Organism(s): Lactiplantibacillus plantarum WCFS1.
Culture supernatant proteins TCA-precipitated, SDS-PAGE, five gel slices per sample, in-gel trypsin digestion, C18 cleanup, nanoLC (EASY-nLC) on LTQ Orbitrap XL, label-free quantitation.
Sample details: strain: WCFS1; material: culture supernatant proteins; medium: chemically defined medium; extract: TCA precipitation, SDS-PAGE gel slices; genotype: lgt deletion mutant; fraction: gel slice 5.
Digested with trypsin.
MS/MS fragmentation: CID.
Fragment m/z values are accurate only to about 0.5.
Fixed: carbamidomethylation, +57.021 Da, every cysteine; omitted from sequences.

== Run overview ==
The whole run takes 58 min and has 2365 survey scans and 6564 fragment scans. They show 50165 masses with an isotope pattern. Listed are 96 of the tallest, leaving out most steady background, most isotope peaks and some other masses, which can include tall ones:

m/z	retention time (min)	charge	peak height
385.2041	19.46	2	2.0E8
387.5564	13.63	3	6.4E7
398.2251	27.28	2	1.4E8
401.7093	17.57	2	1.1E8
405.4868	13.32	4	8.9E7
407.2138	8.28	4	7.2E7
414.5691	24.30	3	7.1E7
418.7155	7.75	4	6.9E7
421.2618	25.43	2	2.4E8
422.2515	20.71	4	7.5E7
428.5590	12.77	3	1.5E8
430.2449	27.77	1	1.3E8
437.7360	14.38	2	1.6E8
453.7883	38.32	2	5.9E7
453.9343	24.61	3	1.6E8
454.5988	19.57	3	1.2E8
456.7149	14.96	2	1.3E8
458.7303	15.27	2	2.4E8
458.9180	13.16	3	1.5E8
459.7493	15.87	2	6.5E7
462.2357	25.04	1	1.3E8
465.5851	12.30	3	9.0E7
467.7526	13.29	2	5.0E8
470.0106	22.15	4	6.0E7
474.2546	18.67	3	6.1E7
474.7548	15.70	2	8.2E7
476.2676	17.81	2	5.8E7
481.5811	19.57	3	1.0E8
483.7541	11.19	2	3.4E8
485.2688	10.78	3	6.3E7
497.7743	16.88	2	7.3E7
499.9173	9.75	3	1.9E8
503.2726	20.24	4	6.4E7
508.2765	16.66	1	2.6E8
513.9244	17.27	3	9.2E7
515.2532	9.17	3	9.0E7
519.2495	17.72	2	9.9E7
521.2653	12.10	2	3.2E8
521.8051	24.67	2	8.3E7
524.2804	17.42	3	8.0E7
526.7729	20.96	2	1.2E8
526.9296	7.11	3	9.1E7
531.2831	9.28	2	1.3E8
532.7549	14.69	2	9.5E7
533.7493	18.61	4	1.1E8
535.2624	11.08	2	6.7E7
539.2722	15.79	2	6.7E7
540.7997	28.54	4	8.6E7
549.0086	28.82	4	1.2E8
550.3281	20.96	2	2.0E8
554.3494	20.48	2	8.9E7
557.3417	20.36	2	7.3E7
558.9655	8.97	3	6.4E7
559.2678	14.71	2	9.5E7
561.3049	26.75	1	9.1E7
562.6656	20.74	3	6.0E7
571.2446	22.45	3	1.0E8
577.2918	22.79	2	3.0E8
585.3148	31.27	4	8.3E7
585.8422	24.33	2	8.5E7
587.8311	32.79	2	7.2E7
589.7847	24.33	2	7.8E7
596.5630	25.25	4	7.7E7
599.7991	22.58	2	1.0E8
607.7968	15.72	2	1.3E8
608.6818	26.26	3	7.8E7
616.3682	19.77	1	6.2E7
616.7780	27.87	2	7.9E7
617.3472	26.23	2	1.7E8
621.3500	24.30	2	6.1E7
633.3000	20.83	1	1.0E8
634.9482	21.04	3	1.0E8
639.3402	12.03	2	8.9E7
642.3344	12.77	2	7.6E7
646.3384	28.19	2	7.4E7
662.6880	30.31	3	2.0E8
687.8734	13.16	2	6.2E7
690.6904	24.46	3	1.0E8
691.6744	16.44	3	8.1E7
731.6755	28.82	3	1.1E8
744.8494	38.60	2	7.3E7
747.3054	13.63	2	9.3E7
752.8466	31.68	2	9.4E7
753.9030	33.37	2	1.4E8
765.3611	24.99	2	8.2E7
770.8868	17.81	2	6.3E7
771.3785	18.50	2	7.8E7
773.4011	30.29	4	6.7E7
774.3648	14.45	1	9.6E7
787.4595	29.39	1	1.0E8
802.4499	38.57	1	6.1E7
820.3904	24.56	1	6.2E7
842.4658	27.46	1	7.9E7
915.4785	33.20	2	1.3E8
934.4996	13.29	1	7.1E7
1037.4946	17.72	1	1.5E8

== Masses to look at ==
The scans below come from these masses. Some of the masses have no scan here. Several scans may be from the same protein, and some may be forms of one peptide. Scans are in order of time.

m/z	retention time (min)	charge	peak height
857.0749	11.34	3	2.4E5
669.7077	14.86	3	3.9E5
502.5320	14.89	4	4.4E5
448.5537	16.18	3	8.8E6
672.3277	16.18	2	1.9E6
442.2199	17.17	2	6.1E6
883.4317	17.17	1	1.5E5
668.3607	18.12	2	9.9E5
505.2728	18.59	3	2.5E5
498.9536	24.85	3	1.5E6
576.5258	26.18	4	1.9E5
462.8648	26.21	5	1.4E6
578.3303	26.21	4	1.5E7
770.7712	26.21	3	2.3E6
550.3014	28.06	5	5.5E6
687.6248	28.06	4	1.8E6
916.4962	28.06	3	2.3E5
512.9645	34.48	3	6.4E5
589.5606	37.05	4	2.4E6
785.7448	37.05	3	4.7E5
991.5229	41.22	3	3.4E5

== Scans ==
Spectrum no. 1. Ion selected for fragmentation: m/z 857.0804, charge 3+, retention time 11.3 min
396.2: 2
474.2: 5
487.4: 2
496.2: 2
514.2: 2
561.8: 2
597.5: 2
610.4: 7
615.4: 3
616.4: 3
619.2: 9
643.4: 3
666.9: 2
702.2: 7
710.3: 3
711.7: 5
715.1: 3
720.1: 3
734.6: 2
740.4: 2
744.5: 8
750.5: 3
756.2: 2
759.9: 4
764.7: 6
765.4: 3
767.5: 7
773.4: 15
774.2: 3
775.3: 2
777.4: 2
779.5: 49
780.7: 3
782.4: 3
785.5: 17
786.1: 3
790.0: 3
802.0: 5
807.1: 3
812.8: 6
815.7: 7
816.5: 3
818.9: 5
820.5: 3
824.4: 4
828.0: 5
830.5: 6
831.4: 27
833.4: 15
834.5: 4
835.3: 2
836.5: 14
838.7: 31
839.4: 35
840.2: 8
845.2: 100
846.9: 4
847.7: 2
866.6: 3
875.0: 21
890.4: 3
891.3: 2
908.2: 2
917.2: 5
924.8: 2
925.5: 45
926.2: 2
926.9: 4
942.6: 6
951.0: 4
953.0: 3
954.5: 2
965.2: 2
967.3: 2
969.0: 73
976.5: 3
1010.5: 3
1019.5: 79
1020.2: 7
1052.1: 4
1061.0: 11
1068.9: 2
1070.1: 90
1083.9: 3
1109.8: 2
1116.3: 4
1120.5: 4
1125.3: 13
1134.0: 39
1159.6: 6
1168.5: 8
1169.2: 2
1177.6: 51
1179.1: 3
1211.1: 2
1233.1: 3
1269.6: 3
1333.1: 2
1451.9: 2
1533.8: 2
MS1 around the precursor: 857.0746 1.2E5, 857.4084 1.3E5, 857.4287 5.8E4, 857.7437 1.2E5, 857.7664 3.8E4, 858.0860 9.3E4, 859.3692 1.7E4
Assigned peaks:
* 619.2 = y5
* 710.3 = y13 2+
* 785.5 = y22 3+
* 831.4 = y15 2+
* 875.0 = y16 2+
* 890.4 = b9-H2O
* 925.5 = y17 2+
* 969.0 = y18 2+
* 1019.5 = y19 2+
* 1061.0 = y20-H2O 2+
* 1070.1 = y20 2+
* 1125.3 = y21-H2O 2+
* 1134.0 = y21 2+
* 1168.5 = y22-H2O 2+
* 1177.6 = y22 2+
Best candidate: NTSQTTSTSNQEANSAKSINQTTR, 99%

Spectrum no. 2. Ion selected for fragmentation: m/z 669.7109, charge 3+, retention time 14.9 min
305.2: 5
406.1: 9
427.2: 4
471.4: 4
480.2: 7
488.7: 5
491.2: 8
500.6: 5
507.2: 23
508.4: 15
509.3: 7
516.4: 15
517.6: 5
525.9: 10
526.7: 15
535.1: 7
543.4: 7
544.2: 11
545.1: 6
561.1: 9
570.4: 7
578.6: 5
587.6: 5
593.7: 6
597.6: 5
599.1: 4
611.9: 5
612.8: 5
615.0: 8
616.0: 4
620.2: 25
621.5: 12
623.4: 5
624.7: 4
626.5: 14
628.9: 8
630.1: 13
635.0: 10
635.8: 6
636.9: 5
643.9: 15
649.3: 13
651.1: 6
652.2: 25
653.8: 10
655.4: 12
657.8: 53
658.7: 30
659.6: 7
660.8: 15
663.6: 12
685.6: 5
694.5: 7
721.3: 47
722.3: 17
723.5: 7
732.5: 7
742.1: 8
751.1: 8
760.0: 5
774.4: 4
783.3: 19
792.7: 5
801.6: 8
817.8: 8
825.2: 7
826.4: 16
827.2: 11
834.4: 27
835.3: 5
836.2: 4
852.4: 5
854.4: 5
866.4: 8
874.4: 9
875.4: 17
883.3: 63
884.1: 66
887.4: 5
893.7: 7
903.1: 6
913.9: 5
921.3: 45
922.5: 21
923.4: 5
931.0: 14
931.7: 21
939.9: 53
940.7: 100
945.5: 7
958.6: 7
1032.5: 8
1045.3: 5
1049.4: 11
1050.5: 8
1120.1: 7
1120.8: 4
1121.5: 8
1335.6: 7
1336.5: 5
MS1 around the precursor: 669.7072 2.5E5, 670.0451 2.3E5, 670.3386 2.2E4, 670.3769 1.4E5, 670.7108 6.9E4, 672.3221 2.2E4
Assigned peaks:
* 305.2 = y3
* 406.1 = y4
* 507.2 = y5
* 544.2 = b5
* 561.1 = y11 2+
* 620.2 = y6
* 624.7 = y12 2+
* 635.0 = b12-H2O 2+
* 643.9 = b12 2+
* 663.6 = precursor-H2O 3+
* 694.5 = b13 2+
* 721.3 = y7
* 722.3 = y7 M+1
* 732.5 = y14 2+
* 751.1 = b14 2+
* 783.3 = y15 2+
* 826.4 = y16 2+
* 834.4 = y8
* 835.3 = y8 M+1
* 874.4 = y17-H2O 2+
* 883.3 = y17 2+
* 887.4 = b8
* 921.3 = y9
* 922.5 = y9 M+1
* 931.0 = b18 2+ or y18-H2O 2+
* 939.9 = y18 2+
* 958.6 = b9
* 1049.4 = y10
* 1050.5 = y10 M+1
* 1335.6 = y13
* 1336.5 = y13 M+1
Best candidate: KINSTKSQAQSLTITTTGK, 99%

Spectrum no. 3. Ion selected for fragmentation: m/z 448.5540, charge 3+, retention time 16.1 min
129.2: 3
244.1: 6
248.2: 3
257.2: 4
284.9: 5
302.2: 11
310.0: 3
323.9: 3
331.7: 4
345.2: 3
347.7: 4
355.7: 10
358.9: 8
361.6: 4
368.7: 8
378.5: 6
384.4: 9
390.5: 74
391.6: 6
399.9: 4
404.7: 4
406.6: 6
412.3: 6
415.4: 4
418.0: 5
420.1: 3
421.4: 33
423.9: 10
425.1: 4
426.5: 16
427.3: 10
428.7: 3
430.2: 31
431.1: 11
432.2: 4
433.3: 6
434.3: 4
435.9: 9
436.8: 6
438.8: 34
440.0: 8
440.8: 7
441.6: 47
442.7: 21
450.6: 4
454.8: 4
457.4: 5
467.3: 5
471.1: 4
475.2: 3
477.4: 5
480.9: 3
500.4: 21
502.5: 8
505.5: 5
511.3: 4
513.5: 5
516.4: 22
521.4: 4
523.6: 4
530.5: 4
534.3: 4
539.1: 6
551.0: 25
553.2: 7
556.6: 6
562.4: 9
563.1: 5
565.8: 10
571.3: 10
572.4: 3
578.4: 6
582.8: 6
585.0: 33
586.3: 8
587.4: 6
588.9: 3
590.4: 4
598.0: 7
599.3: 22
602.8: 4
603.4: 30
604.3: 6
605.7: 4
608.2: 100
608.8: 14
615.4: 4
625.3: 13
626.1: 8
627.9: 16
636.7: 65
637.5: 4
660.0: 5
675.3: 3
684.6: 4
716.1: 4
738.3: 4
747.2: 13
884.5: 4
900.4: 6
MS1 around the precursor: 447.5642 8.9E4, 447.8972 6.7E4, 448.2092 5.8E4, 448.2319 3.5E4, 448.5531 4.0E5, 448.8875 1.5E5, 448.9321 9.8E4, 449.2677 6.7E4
Assigned peaks:
* 244.1 = b3
* 345.2 = b4
* 500.4 = y4 or y9 2+
* 551.0 = y10 2+
* 571.3 = y5
* 572.4 = y5 M+1
* 599.3 = b12 2+ or y11-H2O 2+
* 608.2 = y11 2+
* 627.9 = y12-H2O 2+
* 636.7 = y12 2+
* 900.4 = y8
Best candidate: AGDTVSEIADTHK, 99%

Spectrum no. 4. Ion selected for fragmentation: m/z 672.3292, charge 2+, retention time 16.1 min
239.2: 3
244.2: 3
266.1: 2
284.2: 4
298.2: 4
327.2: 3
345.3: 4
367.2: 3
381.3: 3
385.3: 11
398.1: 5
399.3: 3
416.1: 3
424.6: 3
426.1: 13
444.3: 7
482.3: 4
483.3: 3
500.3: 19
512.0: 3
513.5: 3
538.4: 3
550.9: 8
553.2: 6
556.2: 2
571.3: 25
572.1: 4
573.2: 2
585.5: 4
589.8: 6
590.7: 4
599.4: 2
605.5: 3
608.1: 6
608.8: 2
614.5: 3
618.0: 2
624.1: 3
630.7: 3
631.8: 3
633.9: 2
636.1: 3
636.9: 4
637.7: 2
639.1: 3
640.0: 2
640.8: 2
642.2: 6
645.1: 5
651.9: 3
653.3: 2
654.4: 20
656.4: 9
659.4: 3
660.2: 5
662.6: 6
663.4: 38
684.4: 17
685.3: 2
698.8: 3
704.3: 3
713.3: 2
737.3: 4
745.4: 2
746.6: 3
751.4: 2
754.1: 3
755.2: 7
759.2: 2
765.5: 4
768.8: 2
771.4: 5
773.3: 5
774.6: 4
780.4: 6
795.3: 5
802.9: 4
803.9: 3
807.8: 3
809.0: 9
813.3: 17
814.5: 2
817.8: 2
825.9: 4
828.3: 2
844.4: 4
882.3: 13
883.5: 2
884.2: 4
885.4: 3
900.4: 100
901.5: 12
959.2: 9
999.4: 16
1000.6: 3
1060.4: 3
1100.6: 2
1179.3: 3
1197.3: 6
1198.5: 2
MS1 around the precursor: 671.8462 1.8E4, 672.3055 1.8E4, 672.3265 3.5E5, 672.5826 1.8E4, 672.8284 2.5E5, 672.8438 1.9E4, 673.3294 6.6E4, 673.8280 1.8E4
Same neutral mass as scan 3, in a different charge state and at about the same time. Recurring here: scan 3's b3, y5, y8 and y10 2+.
Assigned peaks:
* 244.2 = b3
* 284.2 = y2
* 327.2 = b4-H2O
* 367.2 = y3-H2O
* 385.3 = y3
* 416.1 = a5
* 426.1 = b5-H2O
* 444.3 = b5
* 500.3 = y4 or y9 2+
* 550.9 = y10 2+
* 553.2 = y5-H2O
* 571.3 = y5
* 572.1 = y5 M+1
* 642.2 = b7-H2O
* 660.2 = b7
* 663.4 = precursor-H2O 2+
* 684.4 = y6
* 685.3 = y6 M+1
* 755.2 = b8-H2O
* 773.3 = b8
* 795.3 = y7-H2O
* 813.3 = y7
* 844.4 = b9
* 882.3 = y8-H2O
* 900.4 = y8
* 901.5 = y8 M+1
* 959.2 = b10
* 999.4 = y9
* 1000.6 = y9 M+1
* 1060.4 = b11
* 1100.6 = y10
Best candidate: AGDTVSEIADTHK, 99%

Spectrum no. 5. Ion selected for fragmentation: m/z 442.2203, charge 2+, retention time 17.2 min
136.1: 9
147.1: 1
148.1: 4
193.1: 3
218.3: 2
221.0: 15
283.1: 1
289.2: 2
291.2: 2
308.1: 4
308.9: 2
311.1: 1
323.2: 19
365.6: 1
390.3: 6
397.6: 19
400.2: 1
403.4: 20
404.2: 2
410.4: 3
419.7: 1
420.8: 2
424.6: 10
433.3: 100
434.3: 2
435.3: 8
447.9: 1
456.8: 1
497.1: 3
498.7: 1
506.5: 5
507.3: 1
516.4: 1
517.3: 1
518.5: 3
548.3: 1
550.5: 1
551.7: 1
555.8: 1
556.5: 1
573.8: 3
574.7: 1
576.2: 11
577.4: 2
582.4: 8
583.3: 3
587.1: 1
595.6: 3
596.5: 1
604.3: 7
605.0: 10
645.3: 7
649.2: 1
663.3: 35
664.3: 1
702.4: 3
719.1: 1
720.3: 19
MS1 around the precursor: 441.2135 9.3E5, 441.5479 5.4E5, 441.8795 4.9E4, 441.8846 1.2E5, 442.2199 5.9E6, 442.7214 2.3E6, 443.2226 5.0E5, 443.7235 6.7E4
Assigned peaks:
* 193.1 = a2
* 221.0 = b2
* 289.2 = y3
* 308.1 = b3
* 323.2 = y6-H2O 2+
* 390.3 = y4
* 433.3 = precursor-H2O 2+
* 576.2 = y5
* 577.4 = y5 M+1
* 645.3 = y6-H2O
* 663.3 = y6
* 664.3 = y6 M+1
* 702.4 = y7-H2O
* 720.3 = y7
Best candidate: YGSWTAAK, 99%

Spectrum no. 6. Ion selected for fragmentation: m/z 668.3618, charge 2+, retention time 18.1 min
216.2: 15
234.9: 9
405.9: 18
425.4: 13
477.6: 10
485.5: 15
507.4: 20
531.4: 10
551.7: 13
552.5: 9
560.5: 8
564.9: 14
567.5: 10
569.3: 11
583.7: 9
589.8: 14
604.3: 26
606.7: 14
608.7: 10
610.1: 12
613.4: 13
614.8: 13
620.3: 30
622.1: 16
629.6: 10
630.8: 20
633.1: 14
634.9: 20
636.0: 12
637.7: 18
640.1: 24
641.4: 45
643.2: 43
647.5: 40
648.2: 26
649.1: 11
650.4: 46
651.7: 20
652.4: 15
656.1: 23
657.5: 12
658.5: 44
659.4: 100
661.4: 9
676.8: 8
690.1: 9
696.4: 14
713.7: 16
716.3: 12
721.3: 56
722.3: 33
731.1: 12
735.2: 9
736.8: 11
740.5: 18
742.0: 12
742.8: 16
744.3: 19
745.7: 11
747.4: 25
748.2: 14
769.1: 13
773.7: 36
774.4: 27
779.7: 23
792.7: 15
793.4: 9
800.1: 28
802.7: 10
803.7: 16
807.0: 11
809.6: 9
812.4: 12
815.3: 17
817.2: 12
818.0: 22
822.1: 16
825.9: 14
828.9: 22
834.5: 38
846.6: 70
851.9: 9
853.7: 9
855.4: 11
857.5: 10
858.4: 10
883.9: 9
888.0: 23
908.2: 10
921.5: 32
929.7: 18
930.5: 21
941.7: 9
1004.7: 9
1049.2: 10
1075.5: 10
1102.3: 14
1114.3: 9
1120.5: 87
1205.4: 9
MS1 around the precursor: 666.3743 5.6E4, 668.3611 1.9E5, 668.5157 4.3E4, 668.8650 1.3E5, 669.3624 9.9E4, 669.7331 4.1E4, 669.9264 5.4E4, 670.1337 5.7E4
Compared with scan 2, the neutral mass is about 671.40 Da lighter. The peaks in common include that scan's y5, y6, y7, y8 and y9. Shifted by that mass: that scan's b8 to 216.2 (b2 here).
Assigned peaks:
* 216.2 = b2
* 507.4 = y5
* 620.3 = y6
* 659.4 = precursor-H2O 2+
* 716.3 = b7
* 721.3 = y7
* 722.3 = y7 M+1
* 812.4 = b8-NH3
* 834.5 = y8
* 921.5 = y9
* 930.5 = b9
* 1120.5 = y11
Best candidate: SQAQSLTITTTGK, 99%

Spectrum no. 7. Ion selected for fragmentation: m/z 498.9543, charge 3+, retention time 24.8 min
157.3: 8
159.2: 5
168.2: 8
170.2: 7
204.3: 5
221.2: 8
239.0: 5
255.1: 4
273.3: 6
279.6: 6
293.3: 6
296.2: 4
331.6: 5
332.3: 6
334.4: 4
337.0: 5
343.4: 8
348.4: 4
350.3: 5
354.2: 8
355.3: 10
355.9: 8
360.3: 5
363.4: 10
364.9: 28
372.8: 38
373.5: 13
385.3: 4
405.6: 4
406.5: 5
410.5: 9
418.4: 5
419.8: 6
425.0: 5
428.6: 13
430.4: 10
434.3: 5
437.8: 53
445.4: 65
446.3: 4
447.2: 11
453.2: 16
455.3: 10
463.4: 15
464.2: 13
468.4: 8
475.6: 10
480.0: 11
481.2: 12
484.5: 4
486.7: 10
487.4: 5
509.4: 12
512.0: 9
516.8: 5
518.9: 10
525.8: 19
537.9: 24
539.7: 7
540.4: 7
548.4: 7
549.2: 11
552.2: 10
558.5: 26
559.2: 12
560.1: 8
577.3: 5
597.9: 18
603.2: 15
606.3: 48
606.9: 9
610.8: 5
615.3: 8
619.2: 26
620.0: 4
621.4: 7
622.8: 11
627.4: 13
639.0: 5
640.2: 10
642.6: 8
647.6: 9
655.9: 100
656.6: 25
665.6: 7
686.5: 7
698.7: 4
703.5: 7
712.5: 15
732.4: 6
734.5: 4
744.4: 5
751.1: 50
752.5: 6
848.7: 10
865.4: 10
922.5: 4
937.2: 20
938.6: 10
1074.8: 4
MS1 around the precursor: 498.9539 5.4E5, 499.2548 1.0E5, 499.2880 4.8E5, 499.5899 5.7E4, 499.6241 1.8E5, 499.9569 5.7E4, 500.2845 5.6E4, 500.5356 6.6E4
Assigned peaks:
* 159.2 = immonium W
* 332.3 = y3
* 372.8 = y6 2+
* 430.4 = y7 2+
* 437.8 = y11 3+
* 445.4 = y4
* 446.3 = y4 M+1
* 481.2 = y8 2+
* 525.8 = b9 2+
* 537.9 = y9 2+
* 558.5 = y5
* 606.3 = y10 2+
* 655.9 = y11 2+
* 712.5 = y12 2+
* 744.4 = y6
* 751.1 = b7
* 937.2 = b8
Best candidate: AIVHNTDWLIKGK, 99%

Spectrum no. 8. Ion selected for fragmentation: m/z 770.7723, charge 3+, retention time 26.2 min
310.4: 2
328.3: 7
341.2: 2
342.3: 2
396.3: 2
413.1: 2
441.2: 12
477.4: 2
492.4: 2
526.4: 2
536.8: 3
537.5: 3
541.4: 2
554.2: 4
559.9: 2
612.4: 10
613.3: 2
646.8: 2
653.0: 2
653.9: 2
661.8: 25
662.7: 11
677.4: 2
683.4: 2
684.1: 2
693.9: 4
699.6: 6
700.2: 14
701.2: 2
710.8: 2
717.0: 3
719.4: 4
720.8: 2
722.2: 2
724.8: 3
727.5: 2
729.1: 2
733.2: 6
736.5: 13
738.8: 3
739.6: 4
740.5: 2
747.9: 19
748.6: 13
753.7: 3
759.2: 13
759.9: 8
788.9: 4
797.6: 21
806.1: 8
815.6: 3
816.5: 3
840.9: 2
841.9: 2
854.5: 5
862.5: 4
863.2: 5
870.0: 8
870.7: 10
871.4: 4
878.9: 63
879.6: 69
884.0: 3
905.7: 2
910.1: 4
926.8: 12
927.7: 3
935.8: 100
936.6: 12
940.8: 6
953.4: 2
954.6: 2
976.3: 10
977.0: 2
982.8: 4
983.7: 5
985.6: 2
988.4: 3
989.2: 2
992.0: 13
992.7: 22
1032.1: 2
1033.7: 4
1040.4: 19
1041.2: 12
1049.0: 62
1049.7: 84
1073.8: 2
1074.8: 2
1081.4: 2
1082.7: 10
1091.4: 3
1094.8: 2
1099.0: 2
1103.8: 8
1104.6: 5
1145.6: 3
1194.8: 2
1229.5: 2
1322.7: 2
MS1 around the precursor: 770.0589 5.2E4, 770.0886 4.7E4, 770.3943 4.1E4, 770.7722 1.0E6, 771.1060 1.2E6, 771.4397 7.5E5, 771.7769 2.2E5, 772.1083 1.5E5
Assigned peaks:
* 328.3 = b3
* 441.2 = b4
* 554.2 = b5
* 612.4 = y5
* 613.3 = y5 M+1
* 661.8 = y11 2+ or y17 3+
* 719.4 = y12 2+
* 729.1 = b13 2+
* 747.9 = y13 2+
* 797.6 = y14 2+
* 816.5 = b7
* 854.5 = y7
* 870.0 = y15-H2O 2+
* 878.9 = y15 2+
* 926.8 = y16-H2O 2+
* 935.8 = y16 2+
* 988.4 = b9
* 989.2 = b9 M+1
* 992.0 = y17 2+
* 1049.0 = y18 2+
* 1082.7 = b19 2+
Best candidate: NVNLIYVGDKLQVNKHQTVK, 99%

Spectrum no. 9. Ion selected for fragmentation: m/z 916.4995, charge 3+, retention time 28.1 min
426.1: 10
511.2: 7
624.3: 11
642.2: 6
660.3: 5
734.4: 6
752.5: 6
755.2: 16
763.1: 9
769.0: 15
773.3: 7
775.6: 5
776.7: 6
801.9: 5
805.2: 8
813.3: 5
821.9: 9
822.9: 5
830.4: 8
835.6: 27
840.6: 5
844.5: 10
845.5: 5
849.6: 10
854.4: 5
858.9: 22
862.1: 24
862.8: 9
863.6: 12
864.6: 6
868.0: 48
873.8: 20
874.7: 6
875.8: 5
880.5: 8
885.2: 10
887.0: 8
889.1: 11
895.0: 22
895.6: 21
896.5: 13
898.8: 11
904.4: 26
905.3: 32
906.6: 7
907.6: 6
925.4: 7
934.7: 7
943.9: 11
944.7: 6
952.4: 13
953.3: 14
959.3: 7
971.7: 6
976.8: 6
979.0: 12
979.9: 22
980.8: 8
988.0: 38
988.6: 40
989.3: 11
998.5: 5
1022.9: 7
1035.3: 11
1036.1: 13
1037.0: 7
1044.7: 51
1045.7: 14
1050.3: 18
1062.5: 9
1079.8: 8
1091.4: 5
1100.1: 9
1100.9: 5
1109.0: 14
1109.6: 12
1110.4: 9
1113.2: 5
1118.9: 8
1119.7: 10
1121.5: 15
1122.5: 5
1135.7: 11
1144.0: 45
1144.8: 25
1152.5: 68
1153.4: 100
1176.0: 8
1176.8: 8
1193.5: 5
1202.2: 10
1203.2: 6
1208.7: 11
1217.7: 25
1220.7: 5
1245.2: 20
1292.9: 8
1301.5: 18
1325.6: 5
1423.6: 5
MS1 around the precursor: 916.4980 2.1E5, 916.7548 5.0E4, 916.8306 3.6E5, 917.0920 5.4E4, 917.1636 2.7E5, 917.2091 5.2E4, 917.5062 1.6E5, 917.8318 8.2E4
Against scan 4, this peptide measures about 1403.83 Da heavier. Recurring here: scan 4's b7, b8 and b10.
Assigned peaks:
* 426.1 = b5-H2O
* 511.2 = y4
* 624.3 = y5
* 642.2 = b7-H2O
* 660.3 = b7
* 752.5 = y6
* 755.2 = b8-H2O or b15-H2O 2+
* 769.0 = y21 3+
* 773.3 = b8
* 835.6 = y23 3+ or y15-H2O 2+
* 844.5 = y15 2+
* 849.6 = b17 2+
* 868.0 = b25 3+
* 873.8 = y24 3+
* 880.5 = y7
* 885.2 = b18 2+
* 895.0 = y16 2+
* 952.4 = y17 2+
* 959.3 = b10
* 988.0 = y18 2+
* 998.5 = b20 2+
* 1044.7 = y19 2+
* 1062.5 = b21 2+
* 1109.0 = y20 2+
* 1118.9 = b22 2+
* 1121.5 = y10
* 1122.5 = y10 M+1
* 1152.5 = y21 2+
* 1176.0 = b23 2+
* 1202.2 = y22 2+
* 1220.7 = y11
* 1325.6 = b13
Best candidate: AGDTVSEIADTHKTTVAAVQKLNHLK, 99%

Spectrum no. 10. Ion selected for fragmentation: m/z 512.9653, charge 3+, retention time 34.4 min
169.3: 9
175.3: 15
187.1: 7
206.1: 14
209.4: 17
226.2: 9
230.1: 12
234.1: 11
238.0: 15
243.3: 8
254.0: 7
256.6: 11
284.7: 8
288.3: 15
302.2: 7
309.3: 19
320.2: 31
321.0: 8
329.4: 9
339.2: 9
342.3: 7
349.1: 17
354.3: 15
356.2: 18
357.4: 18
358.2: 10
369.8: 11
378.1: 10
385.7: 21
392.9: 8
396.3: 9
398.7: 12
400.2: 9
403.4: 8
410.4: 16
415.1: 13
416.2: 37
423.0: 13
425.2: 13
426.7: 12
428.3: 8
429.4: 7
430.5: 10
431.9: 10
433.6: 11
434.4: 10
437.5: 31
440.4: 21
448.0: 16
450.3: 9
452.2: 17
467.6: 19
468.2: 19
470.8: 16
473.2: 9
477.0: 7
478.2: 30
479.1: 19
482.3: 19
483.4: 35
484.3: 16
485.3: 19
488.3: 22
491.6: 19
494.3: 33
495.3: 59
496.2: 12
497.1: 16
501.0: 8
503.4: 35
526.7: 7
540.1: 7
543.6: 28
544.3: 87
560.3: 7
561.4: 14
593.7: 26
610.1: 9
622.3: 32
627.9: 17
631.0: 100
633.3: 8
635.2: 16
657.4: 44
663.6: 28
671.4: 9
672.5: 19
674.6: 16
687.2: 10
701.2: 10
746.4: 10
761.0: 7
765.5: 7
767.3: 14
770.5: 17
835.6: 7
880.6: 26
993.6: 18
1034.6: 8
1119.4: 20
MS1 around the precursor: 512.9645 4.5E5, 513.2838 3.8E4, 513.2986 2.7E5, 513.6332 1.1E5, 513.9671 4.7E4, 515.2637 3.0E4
Assigned peaks:
* 230.1 = b2
* 288.3 = y2
* 385.7 = y6 2+
* 416.2 = y3 or b4
* 544.3 = y4
* 561.4 = y9 2+ or b10 2+
* 657.4 = y5
* 770.5 = y6
* 993.6 = b9
Best candidate: TKVSYSTLLQQLR, 99%

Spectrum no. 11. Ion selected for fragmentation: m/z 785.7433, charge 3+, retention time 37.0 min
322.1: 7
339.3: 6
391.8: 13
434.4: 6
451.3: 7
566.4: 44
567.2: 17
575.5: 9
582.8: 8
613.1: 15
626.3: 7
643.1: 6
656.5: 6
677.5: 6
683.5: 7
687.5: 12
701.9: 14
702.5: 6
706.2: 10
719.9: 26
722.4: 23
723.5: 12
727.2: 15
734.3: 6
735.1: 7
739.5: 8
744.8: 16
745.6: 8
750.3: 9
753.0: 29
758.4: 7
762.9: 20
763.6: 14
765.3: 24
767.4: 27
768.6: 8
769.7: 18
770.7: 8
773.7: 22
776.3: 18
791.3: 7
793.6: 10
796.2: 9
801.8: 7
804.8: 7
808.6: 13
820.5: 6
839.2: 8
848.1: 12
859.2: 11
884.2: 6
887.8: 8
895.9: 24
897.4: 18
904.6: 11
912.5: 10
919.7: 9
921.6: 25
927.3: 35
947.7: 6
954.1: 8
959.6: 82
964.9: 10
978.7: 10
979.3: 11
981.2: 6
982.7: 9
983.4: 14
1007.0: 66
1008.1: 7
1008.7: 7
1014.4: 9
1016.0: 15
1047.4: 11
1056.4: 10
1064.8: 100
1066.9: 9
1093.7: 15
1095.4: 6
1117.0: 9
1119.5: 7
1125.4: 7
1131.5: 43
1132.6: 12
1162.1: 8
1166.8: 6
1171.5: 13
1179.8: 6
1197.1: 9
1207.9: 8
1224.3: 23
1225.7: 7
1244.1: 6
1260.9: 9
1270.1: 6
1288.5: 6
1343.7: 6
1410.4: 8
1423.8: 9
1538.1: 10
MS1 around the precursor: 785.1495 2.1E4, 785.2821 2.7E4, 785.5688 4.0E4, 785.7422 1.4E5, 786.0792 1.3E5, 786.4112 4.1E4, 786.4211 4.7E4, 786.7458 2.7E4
Assigned peaks:
* 566.4 = y10 2+
* 575.5 = y5
* 613.1 = b11 2+
* 687.5 = y12 2+
* 722.4 = y6
* 723.5 = y6 M+1
* 776.3 = y7-NH3
* 791.3 = a8
* 793.6 = y7
* 808.6 = b15-H2O 2+
* 848.1 = y15 2+
* 921.6 = y16 2+ or y8
* 978.7 = y17 2+
* 983.4 = b18 2+
* 1007.0 = y18 2+
* 1064.8 = y19 2+
* 1095.4 = b10
* 1119.5 = y20-H2O 2+
* 1131.5 = y10
* 1132.6 = y10 M+1
Best candidate: VKDGNFSAYIEPLQAFNASKR, 99%

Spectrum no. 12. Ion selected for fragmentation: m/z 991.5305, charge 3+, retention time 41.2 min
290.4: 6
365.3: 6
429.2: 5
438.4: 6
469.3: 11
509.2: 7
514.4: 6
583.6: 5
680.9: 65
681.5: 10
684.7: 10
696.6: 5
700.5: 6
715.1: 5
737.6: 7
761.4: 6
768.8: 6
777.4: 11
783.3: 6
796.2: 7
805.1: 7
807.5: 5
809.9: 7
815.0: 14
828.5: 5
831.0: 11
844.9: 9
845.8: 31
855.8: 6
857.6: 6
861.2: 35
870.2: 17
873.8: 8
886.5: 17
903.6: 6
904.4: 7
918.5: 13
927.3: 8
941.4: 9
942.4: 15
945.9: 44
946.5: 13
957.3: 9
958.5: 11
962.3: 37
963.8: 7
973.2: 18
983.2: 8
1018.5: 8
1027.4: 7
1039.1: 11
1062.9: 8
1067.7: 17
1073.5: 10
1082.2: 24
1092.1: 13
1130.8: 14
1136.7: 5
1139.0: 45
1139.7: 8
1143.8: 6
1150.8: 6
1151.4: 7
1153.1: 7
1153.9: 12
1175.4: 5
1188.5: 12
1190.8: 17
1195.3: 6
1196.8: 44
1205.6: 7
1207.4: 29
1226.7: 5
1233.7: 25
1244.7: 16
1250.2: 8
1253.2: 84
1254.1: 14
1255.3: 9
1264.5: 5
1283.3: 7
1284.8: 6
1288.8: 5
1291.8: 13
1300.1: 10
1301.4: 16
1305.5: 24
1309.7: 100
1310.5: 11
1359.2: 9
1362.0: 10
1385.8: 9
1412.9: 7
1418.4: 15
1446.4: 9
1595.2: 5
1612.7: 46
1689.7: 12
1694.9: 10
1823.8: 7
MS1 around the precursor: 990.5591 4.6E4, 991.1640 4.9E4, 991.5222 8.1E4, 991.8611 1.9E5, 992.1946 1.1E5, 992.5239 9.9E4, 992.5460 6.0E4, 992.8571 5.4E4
Assigned peaks:
* 438.4 = y7 2+
* 680.9 = y12 2+
* 696.6 = b7
* 737.6 = y13 2+
* 845.8 = y15 2+
* 873.8 = y24 3+
* 946.5 = b19-H2O 2+
* 962.3 = y8
* 1082.2 = y20 2+
* 1139.0 = y21 2+
* 1196.8 = y22 2+
* 1253.2 = y23 2+
* 1309.7 = y24 2+
* 1359.2 = y25 2+
* 1385.8 = y26-H2O 2+
* 1612.7 = b16
* 1689.7 = y15
Best candidate: IAAVIIDNSSDAITDIPISTSDDIKWAK, 90%

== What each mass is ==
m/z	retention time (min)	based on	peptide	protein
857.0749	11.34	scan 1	NTSQTTSTSNQEANSAKSINQTTR	msa
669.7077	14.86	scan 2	KINSTKSQAQSLTITTTGK	msa
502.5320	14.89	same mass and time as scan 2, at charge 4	KINSTKSQAQSLTITTTGK	msa
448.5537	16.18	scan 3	AGDTVSEIADTHK	Extracellular transglycosylase, with LysM peptidoglycan binding domain (F9URU9)
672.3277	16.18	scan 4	AGDTVSEIADTHK	Extracellular transglycosylase, with LysM peptidoglycan binding domain (F9URU9)
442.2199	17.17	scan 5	YGSWTAAK	Extracellular transglycosylase, with LysM peptidoglycan binding domain (F9URU9)
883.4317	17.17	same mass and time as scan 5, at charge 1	YGSWTAAK	Extracellular transglycosylase, with LysM peptidoglycan binding domain (F9URU9)
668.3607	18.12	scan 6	SQAQSLTITTTGK	msa
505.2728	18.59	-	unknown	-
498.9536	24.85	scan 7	AIVHNTDWLIKGK	Prophage P1 protein 5, superinfection exclusion (Cell surface N-anchored) (F9UL91)
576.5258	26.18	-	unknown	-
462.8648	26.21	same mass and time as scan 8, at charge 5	NVNLIYVGDKLQVNKHQTVK	Extracellular transglycosylase, with LysM peptidoglycan binding domain (F9URU9)
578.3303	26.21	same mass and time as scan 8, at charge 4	NVNLIYVGDKLQVNKHQTVK	Extracellular transglycosylase, with LysM peptidoglycan binding domain (F9URU9)
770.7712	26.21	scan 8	NVNLIYVGDKLQVNKHQTVK	Extracellular transglycosylase, with LysM peptidoglycan binding domain (F9URU9)
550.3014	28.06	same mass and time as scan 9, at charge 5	AGDTVSEIADTHKTTVAAVQKLNHLK	Extracellular transglycosylase, with LysM peptidoglycan binding domain (F9URU9)
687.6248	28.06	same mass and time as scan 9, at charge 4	AGDTVSEIADTHKTTVAAVQKLNHLK	Extracellular transglycosylase, with LysM peptidoglycan binding domain (F9URU9)
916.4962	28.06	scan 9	AGDTVSEIADTHKTTVAAVQKLNHLK	Extracellular transglycosylase, with LysM peptidoglycan binding domain (F9URU9)
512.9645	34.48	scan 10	TKVSYSTLLQQLR	msa
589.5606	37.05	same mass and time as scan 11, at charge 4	VKDGNFSAYIEPLQAFNASKR	Prophage P1 protein 5, superinfection exclusion (Cell surface N-anchored) (F9UL91)
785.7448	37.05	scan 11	VKDGNFSAYIEPLQAFNASKR	Prophage P1 protein 5, superinfection exclusion (Cell surface N-anchored) (F9UL91)
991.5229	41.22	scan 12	IAAVIIDNSSDAITDIPISTSDDIKWAK	Prophage P1 protein 5, superinfection exclusion (Cell surface N-anchored) (F9UL91)

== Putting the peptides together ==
- Scans 1, 2, 6 and 10: 4 peptides of Mannose-specific adhesin, LPXTG-motif cell wall anchor (msa, F9UN23). These scans cover residues 131-154, 210-228 and 244-256 of its 1010 residues.
- Scans 3, 4, 5, 8 and 9: 4 peptides of Extracellular transglycosylase, with LysM peptidoglycan binding domain (lp_2847, F9URU9). These scans cover residues 33-78 and 338-345 of its 354 residues.
- Scans 7, 11 and 12: 3 peptides of Prophage P1 protein 5, superinfection exclusion (Cell surface N-anchored) (lp_0628, F9UL91). These scans cover residues 79-91 and 100-148 of its 348 residues.